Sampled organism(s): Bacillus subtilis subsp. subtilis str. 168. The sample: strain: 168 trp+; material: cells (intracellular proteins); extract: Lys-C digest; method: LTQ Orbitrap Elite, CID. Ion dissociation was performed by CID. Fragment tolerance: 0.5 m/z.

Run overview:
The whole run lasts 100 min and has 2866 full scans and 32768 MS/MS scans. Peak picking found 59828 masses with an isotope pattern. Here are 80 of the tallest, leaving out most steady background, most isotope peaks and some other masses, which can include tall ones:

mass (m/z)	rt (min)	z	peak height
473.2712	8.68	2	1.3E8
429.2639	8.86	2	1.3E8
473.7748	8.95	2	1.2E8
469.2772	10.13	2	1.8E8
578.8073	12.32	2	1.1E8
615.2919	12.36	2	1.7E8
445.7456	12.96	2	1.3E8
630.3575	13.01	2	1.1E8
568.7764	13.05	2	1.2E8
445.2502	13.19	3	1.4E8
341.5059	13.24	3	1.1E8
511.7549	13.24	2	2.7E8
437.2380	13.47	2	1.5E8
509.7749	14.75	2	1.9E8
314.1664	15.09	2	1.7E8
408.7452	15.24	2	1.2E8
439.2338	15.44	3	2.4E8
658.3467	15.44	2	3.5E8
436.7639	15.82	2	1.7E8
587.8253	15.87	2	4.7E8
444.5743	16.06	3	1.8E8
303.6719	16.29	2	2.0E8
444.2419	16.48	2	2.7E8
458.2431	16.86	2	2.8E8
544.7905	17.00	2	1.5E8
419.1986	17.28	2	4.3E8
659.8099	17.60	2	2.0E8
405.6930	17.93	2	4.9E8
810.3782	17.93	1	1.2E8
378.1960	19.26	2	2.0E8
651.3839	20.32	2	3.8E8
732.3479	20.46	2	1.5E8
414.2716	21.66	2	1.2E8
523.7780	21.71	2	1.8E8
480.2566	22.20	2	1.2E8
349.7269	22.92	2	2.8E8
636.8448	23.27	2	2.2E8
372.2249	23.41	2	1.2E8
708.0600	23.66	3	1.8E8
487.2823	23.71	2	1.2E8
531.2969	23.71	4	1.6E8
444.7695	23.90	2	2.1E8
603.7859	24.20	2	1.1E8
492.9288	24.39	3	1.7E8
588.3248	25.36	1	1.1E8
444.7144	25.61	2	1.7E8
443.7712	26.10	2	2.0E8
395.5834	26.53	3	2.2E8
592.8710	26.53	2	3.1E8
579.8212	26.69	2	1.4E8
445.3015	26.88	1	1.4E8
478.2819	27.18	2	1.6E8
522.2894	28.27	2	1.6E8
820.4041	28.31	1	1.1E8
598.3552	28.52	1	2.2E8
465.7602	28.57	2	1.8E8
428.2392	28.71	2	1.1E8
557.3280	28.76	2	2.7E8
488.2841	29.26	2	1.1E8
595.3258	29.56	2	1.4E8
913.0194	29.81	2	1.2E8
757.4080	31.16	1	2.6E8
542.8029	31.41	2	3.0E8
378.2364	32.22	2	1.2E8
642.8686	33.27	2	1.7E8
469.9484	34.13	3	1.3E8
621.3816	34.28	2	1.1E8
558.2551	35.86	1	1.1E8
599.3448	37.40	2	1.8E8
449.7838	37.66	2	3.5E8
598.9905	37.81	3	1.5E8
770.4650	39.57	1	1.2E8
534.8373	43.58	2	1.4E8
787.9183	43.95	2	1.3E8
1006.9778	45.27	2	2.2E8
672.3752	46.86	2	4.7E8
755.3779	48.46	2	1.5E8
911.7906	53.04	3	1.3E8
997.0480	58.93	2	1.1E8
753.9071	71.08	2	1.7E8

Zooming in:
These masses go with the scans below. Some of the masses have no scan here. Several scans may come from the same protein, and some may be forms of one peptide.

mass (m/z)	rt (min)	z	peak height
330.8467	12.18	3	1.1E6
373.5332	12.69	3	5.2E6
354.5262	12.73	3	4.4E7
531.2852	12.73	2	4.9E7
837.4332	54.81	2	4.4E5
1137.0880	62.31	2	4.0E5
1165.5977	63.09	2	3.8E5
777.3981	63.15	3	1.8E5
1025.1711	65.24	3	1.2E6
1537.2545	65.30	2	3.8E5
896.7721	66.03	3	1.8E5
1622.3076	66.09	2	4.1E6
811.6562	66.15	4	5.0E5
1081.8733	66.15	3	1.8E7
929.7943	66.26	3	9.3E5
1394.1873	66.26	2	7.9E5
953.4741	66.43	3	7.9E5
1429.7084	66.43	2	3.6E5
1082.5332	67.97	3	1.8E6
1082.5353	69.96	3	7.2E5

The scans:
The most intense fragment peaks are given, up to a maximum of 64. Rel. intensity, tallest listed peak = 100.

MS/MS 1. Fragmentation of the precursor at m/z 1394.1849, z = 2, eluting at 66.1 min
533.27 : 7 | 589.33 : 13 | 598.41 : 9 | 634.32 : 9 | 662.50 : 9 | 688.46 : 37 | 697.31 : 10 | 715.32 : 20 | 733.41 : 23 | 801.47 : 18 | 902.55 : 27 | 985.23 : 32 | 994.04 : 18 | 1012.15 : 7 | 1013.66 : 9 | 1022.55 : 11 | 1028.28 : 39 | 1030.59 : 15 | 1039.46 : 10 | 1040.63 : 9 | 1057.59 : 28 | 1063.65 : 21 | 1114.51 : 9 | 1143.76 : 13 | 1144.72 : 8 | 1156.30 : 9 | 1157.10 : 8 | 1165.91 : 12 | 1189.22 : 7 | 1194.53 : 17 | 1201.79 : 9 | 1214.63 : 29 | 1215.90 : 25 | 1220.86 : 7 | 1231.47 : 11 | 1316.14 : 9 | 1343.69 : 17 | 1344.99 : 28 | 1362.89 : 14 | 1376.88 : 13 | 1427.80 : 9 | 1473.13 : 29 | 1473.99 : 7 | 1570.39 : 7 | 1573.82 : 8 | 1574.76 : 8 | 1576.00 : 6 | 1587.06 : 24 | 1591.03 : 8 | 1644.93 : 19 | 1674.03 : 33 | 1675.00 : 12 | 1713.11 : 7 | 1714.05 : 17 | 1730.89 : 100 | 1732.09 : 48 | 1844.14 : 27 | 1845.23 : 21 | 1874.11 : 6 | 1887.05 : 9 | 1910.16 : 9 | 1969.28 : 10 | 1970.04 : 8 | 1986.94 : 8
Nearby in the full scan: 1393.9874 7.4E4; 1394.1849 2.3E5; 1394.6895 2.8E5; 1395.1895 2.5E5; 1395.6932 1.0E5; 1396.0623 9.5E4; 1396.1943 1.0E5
Fragment annotation: 589.33 = y5, 688.46 = y6 +V, 801.47 = y7 +I, 902.55 = y8 +T, 1030.59 = y9 +Q, 1143.76 = y10 +L, 1214.63 = y11 +A, 1343.69 = y12 +E, 1587.06 = y14 +NE, 1674.03 = y15 +S, 1730.89 = y16 +G, 1844.14 = y17 +L, 1028.28 = y19^2+ +PN, 1063.65 = y20^2+ +A, 1165.91 = y22^2+ +GF, 1194.53 = y23^2+ +G, 1316.14 = y25^2+ +DE, 1344.99 = y26^2+ +G, 662.50 = b7, 733.41 = b8 +A, 1057.59 = b11 +PNL, 1114.51 = b12 +G, 1201.79 = b13 +S, 1573.82 = b16 +NEE, 1644.93 = b17 +A, 1986.94 = b20 +LQT, 1013.66 = y9-NH3, 1713.11 = y16-H2O, 715.32 = b8-H2O, 1039.46 = b11-H2O, 1427.80 = b15-NH3, 634.32 = a7, 1144.72 = y10 isotope, 1574.76 = b16 isotope, 1675.00 = y15 isotope, 1845.23 = y17 isotope
Best match: VGDEGGFAPNLGSNEEALQTIVEAIEK, 0.99

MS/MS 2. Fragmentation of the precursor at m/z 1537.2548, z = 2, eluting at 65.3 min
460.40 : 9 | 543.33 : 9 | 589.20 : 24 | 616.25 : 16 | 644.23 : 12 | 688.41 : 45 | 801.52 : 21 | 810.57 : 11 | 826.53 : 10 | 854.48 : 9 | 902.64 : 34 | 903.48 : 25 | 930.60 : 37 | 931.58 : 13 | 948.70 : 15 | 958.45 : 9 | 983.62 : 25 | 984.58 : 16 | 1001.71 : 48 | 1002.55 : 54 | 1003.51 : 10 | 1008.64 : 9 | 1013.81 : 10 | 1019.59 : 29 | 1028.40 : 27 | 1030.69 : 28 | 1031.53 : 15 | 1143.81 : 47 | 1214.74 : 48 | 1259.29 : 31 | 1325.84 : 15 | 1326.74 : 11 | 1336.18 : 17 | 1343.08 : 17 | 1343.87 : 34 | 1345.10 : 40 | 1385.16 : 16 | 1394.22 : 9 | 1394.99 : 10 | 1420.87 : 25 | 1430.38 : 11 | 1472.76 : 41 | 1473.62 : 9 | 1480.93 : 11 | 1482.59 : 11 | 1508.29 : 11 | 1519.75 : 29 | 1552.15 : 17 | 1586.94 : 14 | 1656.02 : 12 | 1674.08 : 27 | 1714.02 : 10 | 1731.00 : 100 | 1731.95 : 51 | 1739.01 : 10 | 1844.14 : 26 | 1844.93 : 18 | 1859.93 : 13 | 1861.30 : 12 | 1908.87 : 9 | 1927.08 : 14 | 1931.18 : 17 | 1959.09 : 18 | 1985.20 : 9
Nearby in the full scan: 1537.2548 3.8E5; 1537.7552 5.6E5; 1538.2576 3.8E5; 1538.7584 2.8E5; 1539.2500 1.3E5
Compared with scan 1, the neutral mass is about 286.14 Da heavier. Recurring here: scan 1's y11, y12, y14, y15, y16, y17, y19^2+ and y26^2+. Shifted by that mass: that scan's b7 to 948.70 (b10 here), b8 to 1019.59 (b11 here), b16 to 1859.93 (b19 here), b17 to 1931.18 (b20 here).
Fragment annotation: 460.40 = y4, 589.20 = y5 +E, 688.41 = y6 +V, 902.64 = y8 +TI, 1030.69 = y9 +Q, 1143.81 = y10 +L, 1214.74 = y11 +A, 1343.87 = y12 +E, 1472.76 = y13 +E, 1586.94 = y14 +N, 1674.08 = y15 +S, 1731.00 = y16 +G, 1844.14 = y17 +L, 1028.40 = y19^2+ +PN, 1345.10 = y26^2+, 1394.22 = y27^2+ +V, 948.70 = b10, 1019.59 = b11 +A, 1859.93 = b19, 1931.18 = b20 +A, 1656.02 = y15-H2O, 930.60 = b10-H2O, 1001.71 = b11-H2O, 1002.55 = b11-NH3, 801.52 = y7 or b9, 1325.84 = b14-H2O or y12-H2O, 1714.02 = y16-NH3 or b18-NH3, 903.48 = y8 isotope, 1003.51 = b11-NH3 isotope, 1031.53 = y9 isotope, 1473.62 = y13 isotope, 1731.95 = y16 isotope
Best match: NTAVGDEGGFAPNLGSNEEALQTIVEAIEK, 0.99

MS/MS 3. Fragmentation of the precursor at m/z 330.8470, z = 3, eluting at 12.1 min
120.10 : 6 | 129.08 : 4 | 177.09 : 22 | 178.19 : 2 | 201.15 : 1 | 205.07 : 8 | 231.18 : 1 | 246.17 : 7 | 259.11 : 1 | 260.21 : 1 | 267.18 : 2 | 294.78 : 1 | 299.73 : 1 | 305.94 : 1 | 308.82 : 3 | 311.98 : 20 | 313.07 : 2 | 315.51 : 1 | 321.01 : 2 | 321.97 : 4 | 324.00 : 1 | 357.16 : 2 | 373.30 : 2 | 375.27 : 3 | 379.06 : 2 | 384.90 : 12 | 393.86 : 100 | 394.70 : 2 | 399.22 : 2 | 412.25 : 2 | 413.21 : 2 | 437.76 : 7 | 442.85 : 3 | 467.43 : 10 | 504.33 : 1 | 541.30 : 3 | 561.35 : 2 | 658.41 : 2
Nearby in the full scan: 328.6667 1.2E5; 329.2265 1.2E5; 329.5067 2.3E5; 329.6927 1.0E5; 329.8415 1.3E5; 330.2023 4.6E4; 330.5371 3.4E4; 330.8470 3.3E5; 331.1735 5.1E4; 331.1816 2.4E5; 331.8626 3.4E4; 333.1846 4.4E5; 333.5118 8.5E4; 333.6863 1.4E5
Fragment annotation: 246.17 = y2 +VK, 375.27 = y3 +E, 504.33 = y4 +E, 561.35 = y5 +G, 658.41 = y6 +P, 393.86 = y7^2+ +K, 467.43 = y8^2+ +F, 311.98 = y8^3+, 205.07 = b2 +GF, 308.82 = b6^2+, 373.30 = b7^2+ +E, 129.08 = y1-H2O, 357.16 = y3-H2O, 384.90 = y7-H2O^2+, 177.09 = a2, 120.10 = imm(F)
Best match: GFKPGEEVK, 0.99

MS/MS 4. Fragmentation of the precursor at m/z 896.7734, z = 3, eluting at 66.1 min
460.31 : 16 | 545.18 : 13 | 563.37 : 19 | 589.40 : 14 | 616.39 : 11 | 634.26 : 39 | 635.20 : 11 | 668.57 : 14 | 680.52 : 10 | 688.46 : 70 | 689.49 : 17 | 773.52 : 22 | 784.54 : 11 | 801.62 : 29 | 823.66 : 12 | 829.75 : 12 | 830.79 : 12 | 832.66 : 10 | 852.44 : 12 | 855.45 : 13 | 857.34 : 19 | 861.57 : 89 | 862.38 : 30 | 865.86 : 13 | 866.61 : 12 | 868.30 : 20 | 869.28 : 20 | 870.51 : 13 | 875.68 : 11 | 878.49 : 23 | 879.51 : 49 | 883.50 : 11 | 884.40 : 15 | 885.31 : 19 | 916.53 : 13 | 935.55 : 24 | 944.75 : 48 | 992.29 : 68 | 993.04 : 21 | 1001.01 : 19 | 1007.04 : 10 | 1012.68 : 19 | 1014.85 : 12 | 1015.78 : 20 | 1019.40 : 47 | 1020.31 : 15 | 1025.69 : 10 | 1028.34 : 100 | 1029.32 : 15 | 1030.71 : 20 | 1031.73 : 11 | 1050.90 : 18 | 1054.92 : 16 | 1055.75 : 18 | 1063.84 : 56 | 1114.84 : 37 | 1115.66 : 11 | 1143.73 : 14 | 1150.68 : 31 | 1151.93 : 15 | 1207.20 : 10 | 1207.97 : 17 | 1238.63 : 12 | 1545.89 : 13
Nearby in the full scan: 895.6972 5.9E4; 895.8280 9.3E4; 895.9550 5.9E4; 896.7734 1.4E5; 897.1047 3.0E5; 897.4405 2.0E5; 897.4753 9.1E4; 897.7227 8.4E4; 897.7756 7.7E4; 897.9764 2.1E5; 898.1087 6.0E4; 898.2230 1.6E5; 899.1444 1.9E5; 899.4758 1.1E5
Against scan 1, this peptide measures about 99.06 Da lighter. Shared peaks include that scan's y5, y6, y7, y9, y10, y19^2+ and y20^2+. Shifted by that mass: that scan's b7 to 563.37 (b6 here), b8 to 634.26 (b7 here), b17 to 1545.89 (b16 here).
Fragment annotation: 460.31 = y4, 589.40 = y5 +E, 688.46 = y6 +V, 801.62 = y7 +I, 1030.71 = y9 +QT, 1143.73 = y10 +L, 1028.34 = y19^2+, 1063.84 = y20^2+ +A, 563.37 = b6, 634.26 = b7 +A, 1545.89 = b16, 773.52 = b16^2+, 944.75 = b19^2+ +LQT, 1001.01 = b20^2+ +I, 1050.90 = b21^2+ +V, 1150.68 = b23^2+ +EA, 1207.20 = b24^2+ +I, 784.54 = y7-NH3, 1012.68 = y9-H2O, 616.39 = b7-H2O, 935.55 = b19-H2O^2+, 992.29 = b20-H2O^2+, 635.20 = b7 isotope, 689.49 = y6 isotope, 1031.73 = y9 isotope
Best match: GDEGGFAPNLGSNEEALQTIVEAIEK, 0.90

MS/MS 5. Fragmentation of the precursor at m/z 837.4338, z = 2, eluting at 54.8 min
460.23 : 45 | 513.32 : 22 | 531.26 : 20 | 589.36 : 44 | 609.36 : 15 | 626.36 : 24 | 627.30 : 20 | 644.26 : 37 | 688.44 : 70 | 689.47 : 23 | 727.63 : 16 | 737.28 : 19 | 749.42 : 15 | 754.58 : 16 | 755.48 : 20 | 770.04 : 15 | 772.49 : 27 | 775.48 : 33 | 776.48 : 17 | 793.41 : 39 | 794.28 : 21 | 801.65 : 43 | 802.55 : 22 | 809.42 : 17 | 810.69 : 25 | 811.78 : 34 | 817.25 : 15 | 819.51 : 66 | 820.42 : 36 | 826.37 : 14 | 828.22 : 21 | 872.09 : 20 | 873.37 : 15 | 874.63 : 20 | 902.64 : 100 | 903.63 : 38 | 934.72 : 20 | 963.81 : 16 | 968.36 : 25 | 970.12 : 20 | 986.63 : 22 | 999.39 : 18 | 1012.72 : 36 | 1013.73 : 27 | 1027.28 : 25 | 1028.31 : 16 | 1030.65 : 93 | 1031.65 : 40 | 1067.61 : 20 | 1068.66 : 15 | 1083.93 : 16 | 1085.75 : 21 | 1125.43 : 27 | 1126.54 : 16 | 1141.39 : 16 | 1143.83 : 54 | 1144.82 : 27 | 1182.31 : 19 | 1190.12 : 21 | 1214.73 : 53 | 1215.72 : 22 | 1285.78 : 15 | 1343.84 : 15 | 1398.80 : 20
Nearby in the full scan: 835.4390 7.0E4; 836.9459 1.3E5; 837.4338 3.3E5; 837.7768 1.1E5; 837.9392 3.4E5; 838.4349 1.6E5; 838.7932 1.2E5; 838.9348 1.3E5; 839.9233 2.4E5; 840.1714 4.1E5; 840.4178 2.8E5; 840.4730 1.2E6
Against scan 4, the neutral mass is about 1014.45 Da lighter. Shared peaks include scan 4's y5, y6, y7, y9 and y10. Shifted by that mass: that scan's b16 to 531.26 (b5 here).
Fragment annotation: 589.36 = y5, 688.44 = y6 +V, 801.65 = y7 +I, 902.64 = y8 +T, 1030.65 = y9 +Q, 1143.83 = y10 +L, 1214.73 = y11 +A, 1343.84 = y12 +E, 531.26 = b5, 644.26 = b6 +L, 772.49 = b7 +Q, 873.37 = b8 +T, 986.63 = b9 +I, 1085.75 = b10 +V, 1285.78 = b12 +EA, 1398.80 = b13 +I, 513.32 = b5-H2O, 626.36 = b6-H2O, 755.48 = b7-NH3, 1067.61 = b10-H2O, 460.23 = b4 or y4, 689.47 = y6 isotope, 802.55 = y7 isotope, 903.63 = y8 isotope, 1031.65 = y9 isotope, 1068.66 = b10-H2O isotope, 1144.82 = y10 isotope, 1215.72 = y11 isotope
Best match: SNEEALQTIVEAIEK, 0.99

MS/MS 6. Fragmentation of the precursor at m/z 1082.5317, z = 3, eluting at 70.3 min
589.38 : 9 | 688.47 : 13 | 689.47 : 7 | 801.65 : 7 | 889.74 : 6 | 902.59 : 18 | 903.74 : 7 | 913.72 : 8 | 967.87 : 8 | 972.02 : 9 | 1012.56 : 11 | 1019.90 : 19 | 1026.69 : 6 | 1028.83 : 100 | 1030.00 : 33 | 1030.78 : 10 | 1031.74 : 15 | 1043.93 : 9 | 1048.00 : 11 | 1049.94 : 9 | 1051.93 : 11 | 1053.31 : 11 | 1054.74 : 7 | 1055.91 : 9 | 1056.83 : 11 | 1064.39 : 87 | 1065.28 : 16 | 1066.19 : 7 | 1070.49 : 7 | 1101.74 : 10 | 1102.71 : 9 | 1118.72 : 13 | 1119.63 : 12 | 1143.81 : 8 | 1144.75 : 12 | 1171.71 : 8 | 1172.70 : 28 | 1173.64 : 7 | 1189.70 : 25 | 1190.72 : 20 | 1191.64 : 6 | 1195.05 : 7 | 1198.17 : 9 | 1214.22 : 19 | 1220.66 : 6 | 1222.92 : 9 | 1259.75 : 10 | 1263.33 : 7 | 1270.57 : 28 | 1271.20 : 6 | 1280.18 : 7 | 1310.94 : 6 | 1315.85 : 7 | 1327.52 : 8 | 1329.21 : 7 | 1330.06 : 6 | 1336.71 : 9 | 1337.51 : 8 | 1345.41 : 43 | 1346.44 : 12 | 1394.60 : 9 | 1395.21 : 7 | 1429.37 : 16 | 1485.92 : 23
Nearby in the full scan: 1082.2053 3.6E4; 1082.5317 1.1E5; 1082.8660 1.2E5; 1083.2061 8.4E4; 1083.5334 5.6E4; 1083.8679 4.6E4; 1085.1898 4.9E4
Compared with scan 2, the neutral mass is about 172.08 Da heavier. Shared peaks include scan 2's y5, y6, y8, y10, y19^2+ and y26^2+.
Fragment annotation: 589.38 = y5, 688.47 = y6 +V, 801.65 = y7 +I, 902.59 = y8 +T, 1143.81 = y10 +LQ, 1028.83 = y19^2+, 1064.39 = y20^2+ +A, 1195.05 = y23^2+ +GGF, 1259.75 = y24^2+ +E, 1345.41 = y26^2+ +GD, 1395.21 = y27^2+ +V, 1118.72 = b12, 1189.70 = b13 +A, 1051.93 = b22^2+, 1329.21 = b27^2+, 1429.37 = b29^2+ +EA, 1485.92 = b30^2+ +I, 1012.56 = y9-H2O, 1214.22 = b25-H2O^2+, 1172.70 = b24^2+ or b13-NH3, 689.47 = y6 isotope, 903.74 = y8 isotope, 1190.72 = b13 isotope
Best match: GLNTAVGDEGGFAPN[Deamidated]LGSN[Deamidated]EEALQTIVEAIEK, 0.60; alternatively GLNTAVGDEGGFAPNLGSN[Deamidated]EEALQ[Deamidated]TIVEAIEK, 0.10; alternatively GLNTAVGDEGGFAPN[Deamidated]LGSNEEALQ[Deamidated]TIVEAIEK, 0.05; alternatively GLN[Deamidated]TAVGDEGGFAPNLGSN[Deamidated]EEALQTIVEAIEK, 0.05
Localization is not certain.

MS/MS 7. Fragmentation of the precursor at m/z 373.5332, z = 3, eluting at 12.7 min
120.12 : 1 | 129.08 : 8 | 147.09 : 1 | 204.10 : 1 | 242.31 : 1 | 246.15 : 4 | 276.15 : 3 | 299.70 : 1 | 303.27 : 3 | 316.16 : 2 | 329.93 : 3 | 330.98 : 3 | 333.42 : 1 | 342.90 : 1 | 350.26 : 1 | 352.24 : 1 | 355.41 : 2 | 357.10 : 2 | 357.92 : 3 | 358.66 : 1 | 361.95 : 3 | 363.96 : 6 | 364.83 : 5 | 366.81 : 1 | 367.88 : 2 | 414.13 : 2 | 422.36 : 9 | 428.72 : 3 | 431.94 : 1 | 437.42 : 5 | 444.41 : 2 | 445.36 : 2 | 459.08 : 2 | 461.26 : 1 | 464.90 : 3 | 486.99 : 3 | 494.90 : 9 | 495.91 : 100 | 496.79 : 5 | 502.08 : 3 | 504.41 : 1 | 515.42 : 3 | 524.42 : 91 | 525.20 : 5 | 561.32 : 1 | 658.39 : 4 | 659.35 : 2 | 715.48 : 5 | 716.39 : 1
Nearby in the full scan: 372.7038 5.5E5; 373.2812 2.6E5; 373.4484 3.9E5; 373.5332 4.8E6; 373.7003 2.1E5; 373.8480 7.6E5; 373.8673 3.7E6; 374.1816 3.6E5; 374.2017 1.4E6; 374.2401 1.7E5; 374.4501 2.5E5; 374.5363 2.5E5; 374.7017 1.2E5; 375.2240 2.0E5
Against scan 3, the neutral mass is about 128.06 Da heavier. Recurring here: that scan's y2 and y6. Shifted by that mass, divided by the ion's charge: scan 3's b7^2+ to 437.42 (b8^2+ here).
Fragment annotation: 246.15 = y2 +VK, 658.39 = y6, 329.93 = y6^2+, 422.36 = y7^2+ +K[Carbamidomethyl], 495.91 = y8^2+ +F, 524.42 = y9^2+ +G, 276.15 = b3 +AGF, 437.42 = b8^2+, 659.35 = y6 isotope
Best match: AGFK[Carbamidomethyl]PGEEVK, 0.60; alternatively AGFKPGEE[Carbamidomethyl]VK, 0.10
Localization is not certain.

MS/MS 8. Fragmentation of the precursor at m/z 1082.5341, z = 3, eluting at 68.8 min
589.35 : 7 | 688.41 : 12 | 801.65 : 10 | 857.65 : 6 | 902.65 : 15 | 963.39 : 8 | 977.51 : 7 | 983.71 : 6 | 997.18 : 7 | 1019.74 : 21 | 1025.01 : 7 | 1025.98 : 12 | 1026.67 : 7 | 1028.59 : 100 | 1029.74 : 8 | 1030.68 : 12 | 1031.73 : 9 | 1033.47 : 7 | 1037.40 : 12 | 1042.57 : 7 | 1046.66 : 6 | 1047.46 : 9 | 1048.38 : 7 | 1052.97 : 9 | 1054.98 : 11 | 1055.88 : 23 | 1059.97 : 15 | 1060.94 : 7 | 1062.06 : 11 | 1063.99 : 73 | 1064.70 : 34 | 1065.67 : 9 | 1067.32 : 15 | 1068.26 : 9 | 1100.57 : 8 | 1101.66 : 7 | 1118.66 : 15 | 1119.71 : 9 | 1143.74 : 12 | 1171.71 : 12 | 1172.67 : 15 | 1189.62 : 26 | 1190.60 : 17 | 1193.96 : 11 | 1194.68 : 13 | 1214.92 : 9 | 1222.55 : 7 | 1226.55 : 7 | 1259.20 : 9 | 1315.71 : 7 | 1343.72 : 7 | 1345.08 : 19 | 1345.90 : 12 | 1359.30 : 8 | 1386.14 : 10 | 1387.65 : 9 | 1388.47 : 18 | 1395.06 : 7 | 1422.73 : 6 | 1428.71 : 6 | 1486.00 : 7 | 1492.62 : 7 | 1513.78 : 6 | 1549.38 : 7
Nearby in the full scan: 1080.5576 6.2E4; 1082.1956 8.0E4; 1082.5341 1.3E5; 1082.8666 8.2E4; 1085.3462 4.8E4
Fragment annotation: 589.35 = y5, 688.41 = y6 +V, 801.65 = y7 +I, 902.65 = y8 +T, 1030.68 = y9 +Q, 1143.74 = y10 +L, 1214.92 = y11 +A, 1343.72 = y12 +E, 1028.59 = y19^2+, 1063.99 = y20^2+ +A, 1194.68 = y23^2+ +GGF, 1259.20 = y24^2+ +E, 1345.08 = y26^2+ +GD, 1118.66 = b12, 1189.62 = b13 +A, 1513.78 = b16 +PNL, 1222.55 = b25^2+, 1428.71 = b29^2+, 1019.74 = y19-H2O^2+, 1100.57 = b12-H2O, 1171.71 = b13-H2O, 1042.57 = b22-H2O^2+, 1031.73 = y9 isotope, 1119.71 = b12 isotope, 1190.60 = b13 isotope
Best match: GLNTAVGDEGGFAPNLGSN[Deamidated]EEALQTIVEAIEK as its M+1 isotope, 0.70; alternatively GLNTAVGDEGGFAPN[Deamidated]LGSNEEALQTIVEAIEK as its M+1 isotope, 0.20

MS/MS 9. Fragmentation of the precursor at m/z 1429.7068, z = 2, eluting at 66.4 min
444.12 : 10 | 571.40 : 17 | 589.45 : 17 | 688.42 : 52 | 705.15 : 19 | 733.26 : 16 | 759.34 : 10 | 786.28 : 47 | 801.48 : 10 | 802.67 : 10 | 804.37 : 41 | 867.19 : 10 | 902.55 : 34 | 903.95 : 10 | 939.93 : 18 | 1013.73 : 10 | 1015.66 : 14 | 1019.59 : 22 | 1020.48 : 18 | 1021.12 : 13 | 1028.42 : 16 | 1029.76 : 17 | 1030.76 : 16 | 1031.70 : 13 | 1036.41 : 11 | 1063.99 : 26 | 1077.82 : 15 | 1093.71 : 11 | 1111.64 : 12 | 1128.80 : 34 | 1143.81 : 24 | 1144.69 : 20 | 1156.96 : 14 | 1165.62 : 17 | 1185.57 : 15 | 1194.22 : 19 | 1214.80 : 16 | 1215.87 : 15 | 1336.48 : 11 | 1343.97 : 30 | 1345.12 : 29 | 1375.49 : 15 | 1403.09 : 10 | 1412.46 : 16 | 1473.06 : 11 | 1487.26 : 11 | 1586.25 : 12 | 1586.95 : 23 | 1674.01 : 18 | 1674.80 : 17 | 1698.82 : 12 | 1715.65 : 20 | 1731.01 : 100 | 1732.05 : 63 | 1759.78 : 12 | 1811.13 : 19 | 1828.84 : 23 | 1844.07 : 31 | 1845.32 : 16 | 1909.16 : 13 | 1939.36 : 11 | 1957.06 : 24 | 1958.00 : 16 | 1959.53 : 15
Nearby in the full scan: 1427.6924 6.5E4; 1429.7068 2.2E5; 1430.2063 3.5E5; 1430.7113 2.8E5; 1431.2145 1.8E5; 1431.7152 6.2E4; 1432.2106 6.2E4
Relative to scan 1, the neutral mass is about 71.04 Da heavier. Shared peaks include that scan's y14, y15, y16, y17, y19^2+, y20^2+, y22^2+ and y23^2+. Moved by the same mass: that scan's b7 to 733.26 (b8 here), b8 to 804.37 (b9 here), b11 to 1128.80 (b12 here), b12 to 1185.57 (b13 here).
Fragment annotation: 589.45 = y5, 688.42 = y6 +V, 801.48 = y7 +I, 902.55 = y8 +T, 1143.81 = y10 +LQ, 1214.80 = y11 +A, 1343.97 = y12 +E, 1473.06 = y13 +E, 1586.95 = y14 +N, 1674.01 = y15 +S, 1731.01 = y16 +G, 1844.07 = y17 +L, 1028.42 = y19^2+ +PN, 1063.99 = y20^2+ +A, 1165.62 = y22^2+ +GF, 1194.22 = y23^2+ +G, 733.26 = b8, 804.37 = b9 +A, 1015.66 = b11 +PN, 1128.80 = b12 +L, 1185.57 = b13 +G, 1828.84 = b19, 1957.06 = b20 +Q, 571.40 = y5-H2O, 1013.73 = y9-NH3, 786.28 = b9-H2O, 1111.64 = b12-NH3, 1698.82 = b18-NH3, 1144.69 = y10 isotope, 1215.87 = y11 isotope, 1345.12 = y12 isotope, 1732.05 = y16 isotope
Best match: AVGDEGGFAPNLGSNEEALQTIVEAIEK, 0.99

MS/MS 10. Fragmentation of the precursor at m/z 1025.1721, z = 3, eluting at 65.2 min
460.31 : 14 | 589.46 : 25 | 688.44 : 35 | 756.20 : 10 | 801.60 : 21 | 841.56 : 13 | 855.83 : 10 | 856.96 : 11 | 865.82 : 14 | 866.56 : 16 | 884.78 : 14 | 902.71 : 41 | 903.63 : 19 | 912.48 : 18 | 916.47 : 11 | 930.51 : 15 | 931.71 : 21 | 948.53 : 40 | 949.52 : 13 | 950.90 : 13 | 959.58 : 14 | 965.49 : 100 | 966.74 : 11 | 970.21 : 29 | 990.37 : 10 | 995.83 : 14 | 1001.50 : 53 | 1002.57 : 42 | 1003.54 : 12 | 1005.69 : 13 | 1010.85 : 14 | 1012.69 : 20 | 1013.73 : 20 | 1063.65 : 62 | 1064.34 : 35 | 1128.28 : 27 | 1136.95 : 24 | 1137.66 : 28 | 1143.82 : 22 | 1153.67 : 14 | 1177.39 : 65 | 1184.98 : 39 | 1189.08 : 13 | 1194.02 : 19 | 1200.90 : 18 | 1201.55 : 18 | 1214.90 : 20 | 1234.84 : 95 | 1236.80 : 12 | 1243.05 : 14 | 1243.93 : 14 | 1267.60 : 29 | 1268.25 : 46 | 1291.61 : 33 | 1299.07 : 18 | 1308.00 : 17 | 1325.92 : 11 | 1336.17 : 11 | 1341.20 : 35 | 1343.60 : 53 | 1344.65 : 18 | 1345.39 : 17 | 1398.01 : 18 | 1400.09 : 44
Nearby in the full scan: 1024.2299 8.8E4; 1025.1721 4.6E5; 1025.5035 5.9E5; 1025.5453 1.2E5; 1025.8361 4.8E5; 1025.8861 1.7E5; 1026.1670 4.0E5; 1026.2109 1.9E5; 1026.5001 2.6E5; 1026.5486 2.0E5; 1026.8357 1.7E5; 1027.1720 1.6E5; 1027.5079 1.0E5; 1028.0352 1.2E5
The same neutral mass as scan 2, in a different charge state and at about the same time. Shared peaks include scan 2's b10, y4, y5, y6, y8, y10 and y11.
Fragment annotation: 460.31 = y4, 589.46 = y5 +E, 688.44 = y6 +V, 902.71 = y8 +TI, 1143.82 = y10 +LQ, 1214.90 = y11 +A, 1063.65 = y20^2+, 948.53 = b10, 1400.09 = b28^2+, 1012.69 = y9-H2O, 1001.50 = b11-H2O, 930.51 = b19^2+ or b10-H2O, 1128.28 = b23-H2O^2+ or y21-H2O^2+, 1194.02 = b24^2+ or y23^2+, 1325.92 = y12-H2O or b14-H2O, 903.63 = y8 isotope, 949.52 = b10 isotope, 1002.57 = b11-H2O isotope
Best match: NTAVGDEGGFAPNLGSNEEALQTIVEAIEK, 0.90

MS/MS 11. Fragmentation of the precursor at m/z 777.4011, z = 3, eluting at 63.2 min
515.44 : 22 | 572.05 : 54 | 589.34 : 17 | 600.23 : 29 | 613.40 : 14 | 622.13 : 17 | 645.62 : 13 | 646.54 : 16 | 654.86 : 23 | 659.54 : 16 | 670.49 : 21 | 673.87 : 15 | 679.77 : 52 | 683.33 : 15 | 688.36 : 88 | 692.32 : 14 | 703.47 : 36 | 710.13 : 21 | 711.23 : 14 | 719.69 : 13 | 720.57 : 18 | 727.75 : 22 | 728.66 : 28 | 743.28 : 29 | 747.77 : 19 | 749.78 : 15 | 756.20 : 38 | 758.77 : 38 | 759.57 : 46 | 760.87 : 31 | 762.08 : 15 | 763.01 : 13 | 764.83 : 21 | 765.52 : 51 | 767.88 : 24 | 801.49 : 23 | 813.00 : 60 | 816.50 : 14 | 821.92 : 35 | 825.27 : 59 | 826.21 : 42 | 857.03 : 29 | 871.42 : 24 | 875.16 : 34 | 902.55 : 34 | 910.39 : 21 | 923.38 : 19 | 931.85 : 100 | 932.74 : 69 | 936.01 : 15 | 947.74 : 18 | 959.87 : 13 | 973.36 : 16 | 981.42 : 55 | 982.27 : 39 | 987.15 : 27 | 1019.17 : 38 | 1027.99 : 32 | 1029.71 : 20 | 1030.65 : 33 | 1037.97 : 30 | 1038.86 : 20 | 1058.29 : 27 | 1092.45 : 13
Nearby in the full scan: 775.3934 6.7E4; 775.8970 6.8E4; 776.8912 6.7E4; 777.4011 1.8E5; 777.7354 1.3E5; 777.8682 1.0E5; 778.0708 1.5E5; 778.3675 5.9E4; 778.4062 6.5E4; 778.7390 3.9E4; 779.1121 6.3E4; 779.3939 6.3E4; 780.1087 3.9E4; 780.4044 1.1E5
Compared with scan 4, the neutral mass is about 358.12 Da lighter. Recurring here: scan 4's y5, y6, y7 and y9. Moved by the same mass, divided by the ion's charge: that scan's b19^2+ to 765.52 (b15^2+ here), b20^2+ to 821.92 (b16^2+ here), b21^2+ to 871.42 (b17^2+ here).
Fragment annotation: 589.34 = y5, 688.36 = y6 +V, 801.49 = y7 +I, 902.55 = y8 +T, 1030.65 = y9 +Q, 600.23 = b6, 765.52 = b15^2+, 821.92 = b16^2+ +I, 871.42 = b17^2+ +V, 936.01 = b18^2+ +E, 1027.99 = y19^2+ or b20^2+
Best match: GFAPNLGSNEEALQTIVEAIEK, 0.90

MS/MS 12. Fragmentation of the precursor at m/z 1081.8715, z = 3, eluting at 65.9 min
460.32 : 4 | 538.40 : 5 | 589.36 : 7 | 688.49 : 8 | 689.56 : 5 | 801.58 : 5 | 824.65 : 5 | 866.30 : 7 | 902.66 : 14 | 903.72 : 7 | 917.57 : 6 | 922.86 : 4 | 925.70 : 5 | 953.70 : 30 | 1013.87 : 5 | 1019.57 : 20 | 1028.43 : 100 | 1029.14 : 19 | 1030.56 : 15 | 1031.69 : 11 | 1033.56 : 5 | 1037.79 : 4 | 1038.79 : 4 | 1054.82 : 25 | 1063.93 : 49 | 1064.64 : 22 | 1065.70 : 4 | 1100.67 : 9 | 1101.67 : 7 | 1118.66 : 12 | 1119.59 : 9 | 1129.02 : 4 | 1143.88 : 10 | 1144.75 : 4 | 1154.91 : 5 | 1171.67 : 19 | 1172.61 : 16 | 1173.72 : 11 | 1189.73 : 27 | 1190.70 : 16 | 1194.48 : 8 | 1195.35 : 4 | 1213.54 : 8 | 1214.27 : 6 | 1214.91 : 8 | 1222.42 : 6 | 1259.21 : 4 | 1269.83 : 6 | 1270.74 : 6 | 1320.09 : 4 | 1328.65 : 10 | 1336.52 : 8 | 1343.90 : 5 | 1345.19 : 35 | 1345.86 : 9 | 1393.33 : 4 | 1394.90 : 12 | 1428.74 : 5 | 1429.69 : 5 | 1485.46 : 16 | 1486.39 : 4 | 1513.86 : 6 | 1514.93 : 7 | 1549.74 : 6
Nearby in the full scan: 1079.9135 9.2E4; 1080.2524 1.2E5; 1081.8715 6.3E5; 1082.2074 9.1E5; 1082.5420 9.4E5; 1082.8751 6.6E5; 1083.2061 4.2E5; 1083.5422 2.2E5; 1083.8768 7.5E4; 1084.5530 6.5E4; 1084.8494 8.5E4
Relative to scan 2, this peptide measures about 170.10 Da heavier. Shared peaks include that scan's y5, y6, y8, y9, y10, y11, y12 and y19^2+. Shifted by that mass: that scan's b10 to 1118.66 (b12 here), b11 to 1189.73 (b13 here).
Fragment annotation: 460.32 = y4, 589.36 = y5 +E, 688.49 = y6 +V, 801.58 = y7 +I, 902.66 = y8 +T, 1030.56 = y9 +Q, 1143.88 = y10 +L, 1214.91 = y11 +A, 1343.90 = y12 +E, 866.30 = y16^2+, 922.86 = y17^2+ +L, 1028.43 = y19^2+ +PN, 1063.93 = y20^2+ +A, 1194.48 = y23^2+ +GGF, 1118.66 = b12, 1189.73 = b13 +A, 1513.86 = b16 +PNL, 1222.42 = b25^2+, 1054.82 = y20-H2O^2+, 538.40 = b6-H2O, 953.70 = b11-H2O, 1100.67 = b12-H2O, 1213.54 = b25-H2O^2+, 1171.67 = b24^2+ or b13-H2O, 689.56 = y6 isotope, 903.72 = y8 isotope, 1031.69 = y9 isotope, 1119.59 = b12 isotope, 1144.75 = y10 isotope, 1190.70 = b13 isotope, 1514.93 = b16 isotope
Best match: GLNTAVGDEGGFAPNLGSNEEALQTIVEAIEK, 0.90

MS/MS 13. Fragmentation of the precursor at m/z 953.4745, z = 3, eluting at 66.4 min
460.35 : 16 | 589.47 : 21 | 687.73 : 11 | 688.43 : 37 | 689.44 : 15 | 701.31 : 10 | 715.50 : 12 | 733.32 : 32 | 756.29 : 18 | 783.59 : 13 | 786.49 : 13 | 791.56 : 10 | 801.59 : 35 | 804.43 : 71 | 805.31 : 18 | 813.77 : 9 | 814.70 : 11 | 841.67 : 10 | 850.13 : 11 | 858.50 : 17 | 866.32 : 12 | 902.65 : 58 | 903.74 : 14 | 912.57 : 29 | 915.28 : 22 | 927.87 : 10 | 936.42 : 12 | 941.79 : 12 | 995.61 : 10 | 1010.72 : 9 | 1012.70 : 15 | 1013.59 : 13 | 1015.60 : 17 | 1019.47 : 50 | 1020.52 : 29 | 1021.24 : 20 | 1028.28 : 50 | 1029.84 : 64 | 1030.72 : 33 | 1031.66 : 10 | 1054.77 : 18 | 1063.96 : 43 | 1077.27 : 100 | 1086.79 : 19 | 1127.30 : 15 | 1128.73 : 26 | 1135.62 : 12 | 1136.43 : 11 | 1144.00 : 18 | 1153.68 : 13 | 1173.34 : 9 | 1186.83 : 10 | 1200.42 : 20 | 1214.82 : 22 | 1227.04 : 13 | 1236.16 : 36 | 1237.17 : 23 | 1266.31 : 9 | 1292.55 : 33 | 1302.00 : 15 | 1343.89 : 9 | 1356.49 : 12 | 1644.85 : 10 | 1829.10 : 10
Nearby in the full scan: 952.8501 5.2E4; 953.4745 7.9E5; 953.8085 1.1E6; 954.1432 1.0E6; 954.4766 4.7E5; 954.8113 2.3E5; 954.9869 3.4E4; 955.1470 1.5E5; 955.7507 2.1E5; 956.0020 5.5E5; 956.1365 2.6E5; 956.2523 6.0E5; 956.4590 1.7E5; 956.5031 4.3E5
The same neutral mass as scan 9, in a different charge state and at about the same time. The peaks in common include scan 9's y5, y6, y7, y8, y11, y12, y19^2+ and y20^2+.
Fragment annotation: 460.35 = y4, 589.47 = y5 +E, 688.43 = y6 +V, 801.59 = y7 +I, 902.65 = y8 +T, 1030.72 = y9 +Q, 1214.82 = y11 +AL, 1343.89 = y12 +E, 866.32 = y16^2+, 1028.28 = y19^2+ +PNL, 1063.96 = y20^2+ +A, 733.32 = b8, 804.43 = b9 +A, 1015.60 = b11 +PN, 1644.85 = b17, 858.50 = b18^2+ +A, 915.28 = b19^2+ +L, 1029.84 = b21^2+ +QT, 1135.62 = b23^2+ +IV, 1200.42 = b24^2+ +E, 1292.55 = b26^2+ +AI, 783.59 = y7-H2O, 1012.70 = y9-H2O, 1054.77 = y20-H2O^2+, 715.50 = b8-H2O, 786.49 = b9-H2O, 1077.27 = b22-H2O^2+, 689.44 = y6 isotope, 805.31 = b9 isotope, 903.74 = y8 isotope, 1031.66 = y9 isotope
Best match: AVGDEGGFAPNLGSNEEALQTIVEAIEK, 0.90

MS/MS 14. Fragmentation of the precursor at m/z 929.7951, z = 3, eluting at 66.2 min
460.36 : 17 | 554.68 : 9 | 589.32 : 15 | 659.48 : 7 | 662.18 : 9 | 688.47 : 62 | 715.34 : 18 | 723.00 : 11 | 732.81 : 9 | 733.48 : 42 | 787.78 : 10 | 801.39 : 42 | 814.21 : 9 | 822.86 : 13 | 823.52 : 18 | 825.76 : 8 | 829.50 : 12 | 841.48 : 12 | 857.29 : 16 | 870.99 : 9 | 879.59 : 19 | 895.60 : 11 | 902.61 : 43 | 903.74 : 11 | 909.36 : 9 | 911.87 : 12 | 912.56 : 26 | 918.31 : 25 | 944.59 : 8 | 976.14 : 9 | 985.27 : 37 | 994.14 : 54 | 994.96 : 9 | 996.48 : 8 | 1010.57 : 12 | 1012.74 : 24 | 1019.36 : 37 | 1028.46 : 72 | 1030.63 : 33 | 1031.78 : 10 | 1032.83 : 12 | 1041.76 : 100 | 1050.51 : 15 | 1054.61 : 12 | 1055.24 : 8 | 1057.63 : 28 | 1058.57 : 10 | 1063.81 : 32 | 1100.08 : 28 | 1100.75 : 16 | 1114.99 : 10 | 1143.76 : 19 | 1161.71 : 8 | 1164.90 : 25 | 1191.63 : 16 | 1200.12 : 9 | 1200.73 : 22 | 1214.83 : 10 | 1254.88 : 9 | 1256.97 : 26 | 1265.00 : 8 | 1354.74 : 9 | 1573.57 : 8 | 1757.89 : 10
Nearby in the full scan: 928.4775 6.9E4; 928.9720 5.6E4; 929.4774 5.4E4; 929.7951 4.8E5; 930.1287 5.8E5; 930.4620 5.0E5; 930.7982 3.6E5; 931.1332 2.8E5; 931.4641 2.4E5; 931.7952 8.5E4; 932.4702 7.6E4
The same neutral mass as scan 1, in a different charge state and at about the same time. Shared peaks include that scan's y6, y7, y8, y9, y10, y11, y19^2+ and y20^2+.
Fragment annotation: 460.36 = y4, 589.32 = y5 +E, 688.47 = y6 +V, 801.39 = y7 +I, 902.61 = y8 +T, 1030.63 = y9 +Q, 1143.76 = y10 +L, 1214.83 = y11 +A, 1028.46 = y19^2+, 1063.81 = y20^2+ +A, 733.48 = b8, 944.59 = b10 +PN, 1057.63 = b11 +L, 723.00 = b15^2+, 1573.57 = b16 +E, 822.86 = b17^2+ +A, 1757.89 = b18 +L, 879.59 = b18^2+, 994.14 = b20^2+ +QT, 1050.51 = b21^2+ +I, 1100.08 = b22^2+ +V, 1164.90 = b23^2+ +E, 1200.12 = b24^2+ +A, 1256.97 = b25^2+ +I, 1012.74 = y9-H2O, 1054.61 = y20-H2O^2+, 715.34 = b8-H2O, 985.27 = b20-H2O^2+, 1041.76 = b21-H2O^2+, 903.74 = y8 isotope, 1031.78 = y9 isotope, 1058.57 = b11 isotope
Best match: VGDEGGFAPNLGSNEEALQTIVEAIEK, 0.99

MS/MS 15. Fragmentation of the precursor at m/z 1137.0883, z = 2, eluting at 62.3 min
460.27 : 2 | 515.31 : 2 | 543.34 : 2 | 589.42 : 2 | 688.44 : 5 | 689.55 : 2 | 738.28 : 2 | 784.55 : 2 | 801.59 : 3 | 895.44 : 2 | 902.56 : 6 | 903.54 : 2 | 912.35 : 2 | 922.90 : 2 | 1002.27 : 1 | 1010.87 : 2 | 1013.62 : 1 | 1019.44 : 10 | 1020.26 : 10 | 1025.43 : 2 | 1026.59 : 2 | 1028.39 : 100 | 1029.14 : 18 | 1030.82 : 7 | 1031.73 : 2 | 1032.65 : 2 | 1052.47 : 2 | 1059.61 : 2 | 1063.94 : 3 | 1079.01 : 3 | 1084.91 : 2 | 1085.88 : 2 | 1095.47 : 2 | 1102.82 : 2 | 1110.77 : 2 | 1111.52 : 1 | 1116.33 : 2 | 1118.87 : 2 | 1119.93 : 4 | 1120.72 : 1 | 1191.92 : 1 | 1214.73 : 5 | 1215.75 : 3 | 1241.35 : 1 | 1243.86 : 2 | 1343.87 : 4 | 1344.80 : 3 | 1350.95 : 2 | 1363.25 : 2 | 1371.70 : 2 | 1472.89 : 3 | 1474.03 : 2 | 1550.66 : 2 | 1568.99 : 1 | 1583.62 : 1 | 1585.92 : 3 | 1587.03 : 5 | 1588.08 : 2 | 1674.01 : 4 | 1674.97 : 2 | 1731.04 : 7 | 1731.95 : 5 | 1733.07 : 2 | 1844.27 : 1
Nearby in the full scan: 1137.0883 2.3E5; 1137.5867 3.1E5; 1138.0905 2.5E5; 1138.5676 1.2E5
Against scan 11, this peptide measures about 57.02 Da lighter. Shared peaks include scan 11's y5, y6 and y9.
Fragment annotation: 589.42 = y5, 688.44 = y6 +V, 1030.82 = y9 +QTI, 1214.73 = y11 +AL, 1343.87 = y12 +E, 1587.03 = y14 +NE, 1674.01 = y15 +S, 1731.04 = y16 +G, 1028.39 = y19^2+ +PNL, 1059.61 = b10, 1243.86 = b12 +AL, 1371.70 = b13 +Q, 1585.92 = b15 +TI, 1019.44 = y19-H2O^2+, 689.55 = y6 isotope, 1031.73 = y9 isotope, 1344.80 = y12 isotope, 1588.08 = y14 isotope, 1674.97 = y15 isotope, 1731.95 = y16 isotope
Best match: FAPNLGSNEEALQTIVEAIEK, 0.99

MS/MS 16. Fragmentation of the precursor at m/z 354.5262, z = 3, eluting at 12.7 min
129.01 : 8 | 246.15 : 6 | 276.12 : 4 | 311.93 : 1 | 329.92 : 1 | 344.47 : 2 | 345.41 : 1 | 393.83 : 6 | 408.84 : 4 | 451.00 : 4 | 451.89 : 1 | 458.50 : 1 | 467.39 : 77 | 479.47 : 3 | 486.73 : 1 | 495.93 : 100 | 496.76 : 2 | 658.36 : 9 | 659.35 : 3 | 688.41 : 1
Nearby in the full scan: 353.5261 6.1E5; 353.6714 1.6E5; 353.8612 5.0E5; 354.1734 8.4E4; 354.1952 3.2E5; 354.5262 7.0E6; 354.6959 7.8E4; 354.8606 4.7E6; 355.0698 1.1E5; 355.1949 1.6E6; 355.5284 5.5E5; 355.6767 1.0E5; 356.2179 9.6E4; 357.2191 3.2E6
Compared with scan 3, this peptide measures about 71.04 Da heavier. The peaks in common include that scan's y2, y6, y7^2+ and y8^2+. Shifted by that mass, divided by the ion's charge: scan 3's b2 to 276.12 (b3 here), b7^2+ to 408.84 (b8^2+ here).
Fragment annotation: 246.15 = y2 +VK, 658.36 = y6, 393.83 = y7^2+ +K, 467.39 = y8^2+ +F, 495.93 = y9^2+ +G, 129.01 = b2 +AG, 276.12 = b3 +F, 408.84 = b8^2+, 659.35 = y6 isotope
Best match: AGFKPGEEVK, 0.99

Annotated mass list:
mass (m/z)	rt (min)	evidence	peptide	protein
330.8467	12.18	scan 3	GFKPGEEVK	eno
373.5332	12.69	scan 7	AGFK[Carbamidomethyl]PGEEVK (uncertain)	eno, if the peptide is right
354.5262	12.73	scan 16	AGFKPGEEVK	eno
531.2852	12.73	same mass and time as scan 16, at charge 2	AGFKPGEEVK	eno
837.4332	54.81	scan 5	SNEEALQTIVEAIEK	eno
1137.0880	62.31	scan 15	FAPNLGSNEEALQTIVEAIEK	eno
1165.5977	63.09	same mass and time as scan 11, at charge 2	GFAPNLGSNEEALQTIVEAIEK	eno
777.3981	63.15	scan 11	GFAPNLGSNEEALQTIVEAIEK	eno
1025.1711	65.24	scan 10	NTAVGDEGGFAPNLGSNEEALQTIVEAIEK	eno
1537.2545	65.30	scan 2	NTAVGDEGGFAPNLGSNEEALQTIVEAIEK	eno
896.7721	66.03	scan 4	GDEGGFAPNLGSNEEALQTIVEAIEK	eno
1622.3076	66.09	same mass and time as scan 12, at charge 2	GLNTAVGDEGGFAPNLGSNEEALQTIVEAIEK	eno
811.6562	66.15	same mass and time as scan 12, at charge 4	GLNTAVGDEGGFAPNLGSNEEALQTIVEAIEK	eno
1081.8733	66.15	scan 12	GLNTAVGDEGGFAPNLGSNEEALQTIVEAIEK	eno
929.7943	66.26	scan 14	VGDEGGFAPNLGSNEEALQTIVEAIEK	eno
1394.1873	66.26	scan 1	VGDEGGFAPNLGSNEEALQTIVEAIEK	eno
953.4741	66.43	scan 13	AVGDEGGFAPNLGSNEEALQTIVEAIEK	eno
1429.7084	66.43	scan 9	AVGDEGGFAPNLGSNEEALQTIVEAIEK	eno
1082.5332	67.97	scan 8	GLNTAVGDEGGFAPNLGSN[Deamidated]EEALQTIVEAIEK as its M+1 isotope (uncertain)	eno
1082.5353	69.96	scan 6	GLNTAVGDEGGFAPN[Deamidated]LGSN[Deamidated]EEALQTIVEAIEK (uncertain)	eno, if the peptide is right

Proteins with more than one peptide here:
- Scans 1, 2, 3, 4, 5, 8, 9, 10, 11, 12, 13, 14, 15 and 16: 10 peptides of Enolase (eno, P37869). These scans cover residues 197-238 of its 430 residues. Scans 6 and 7 may belong here too.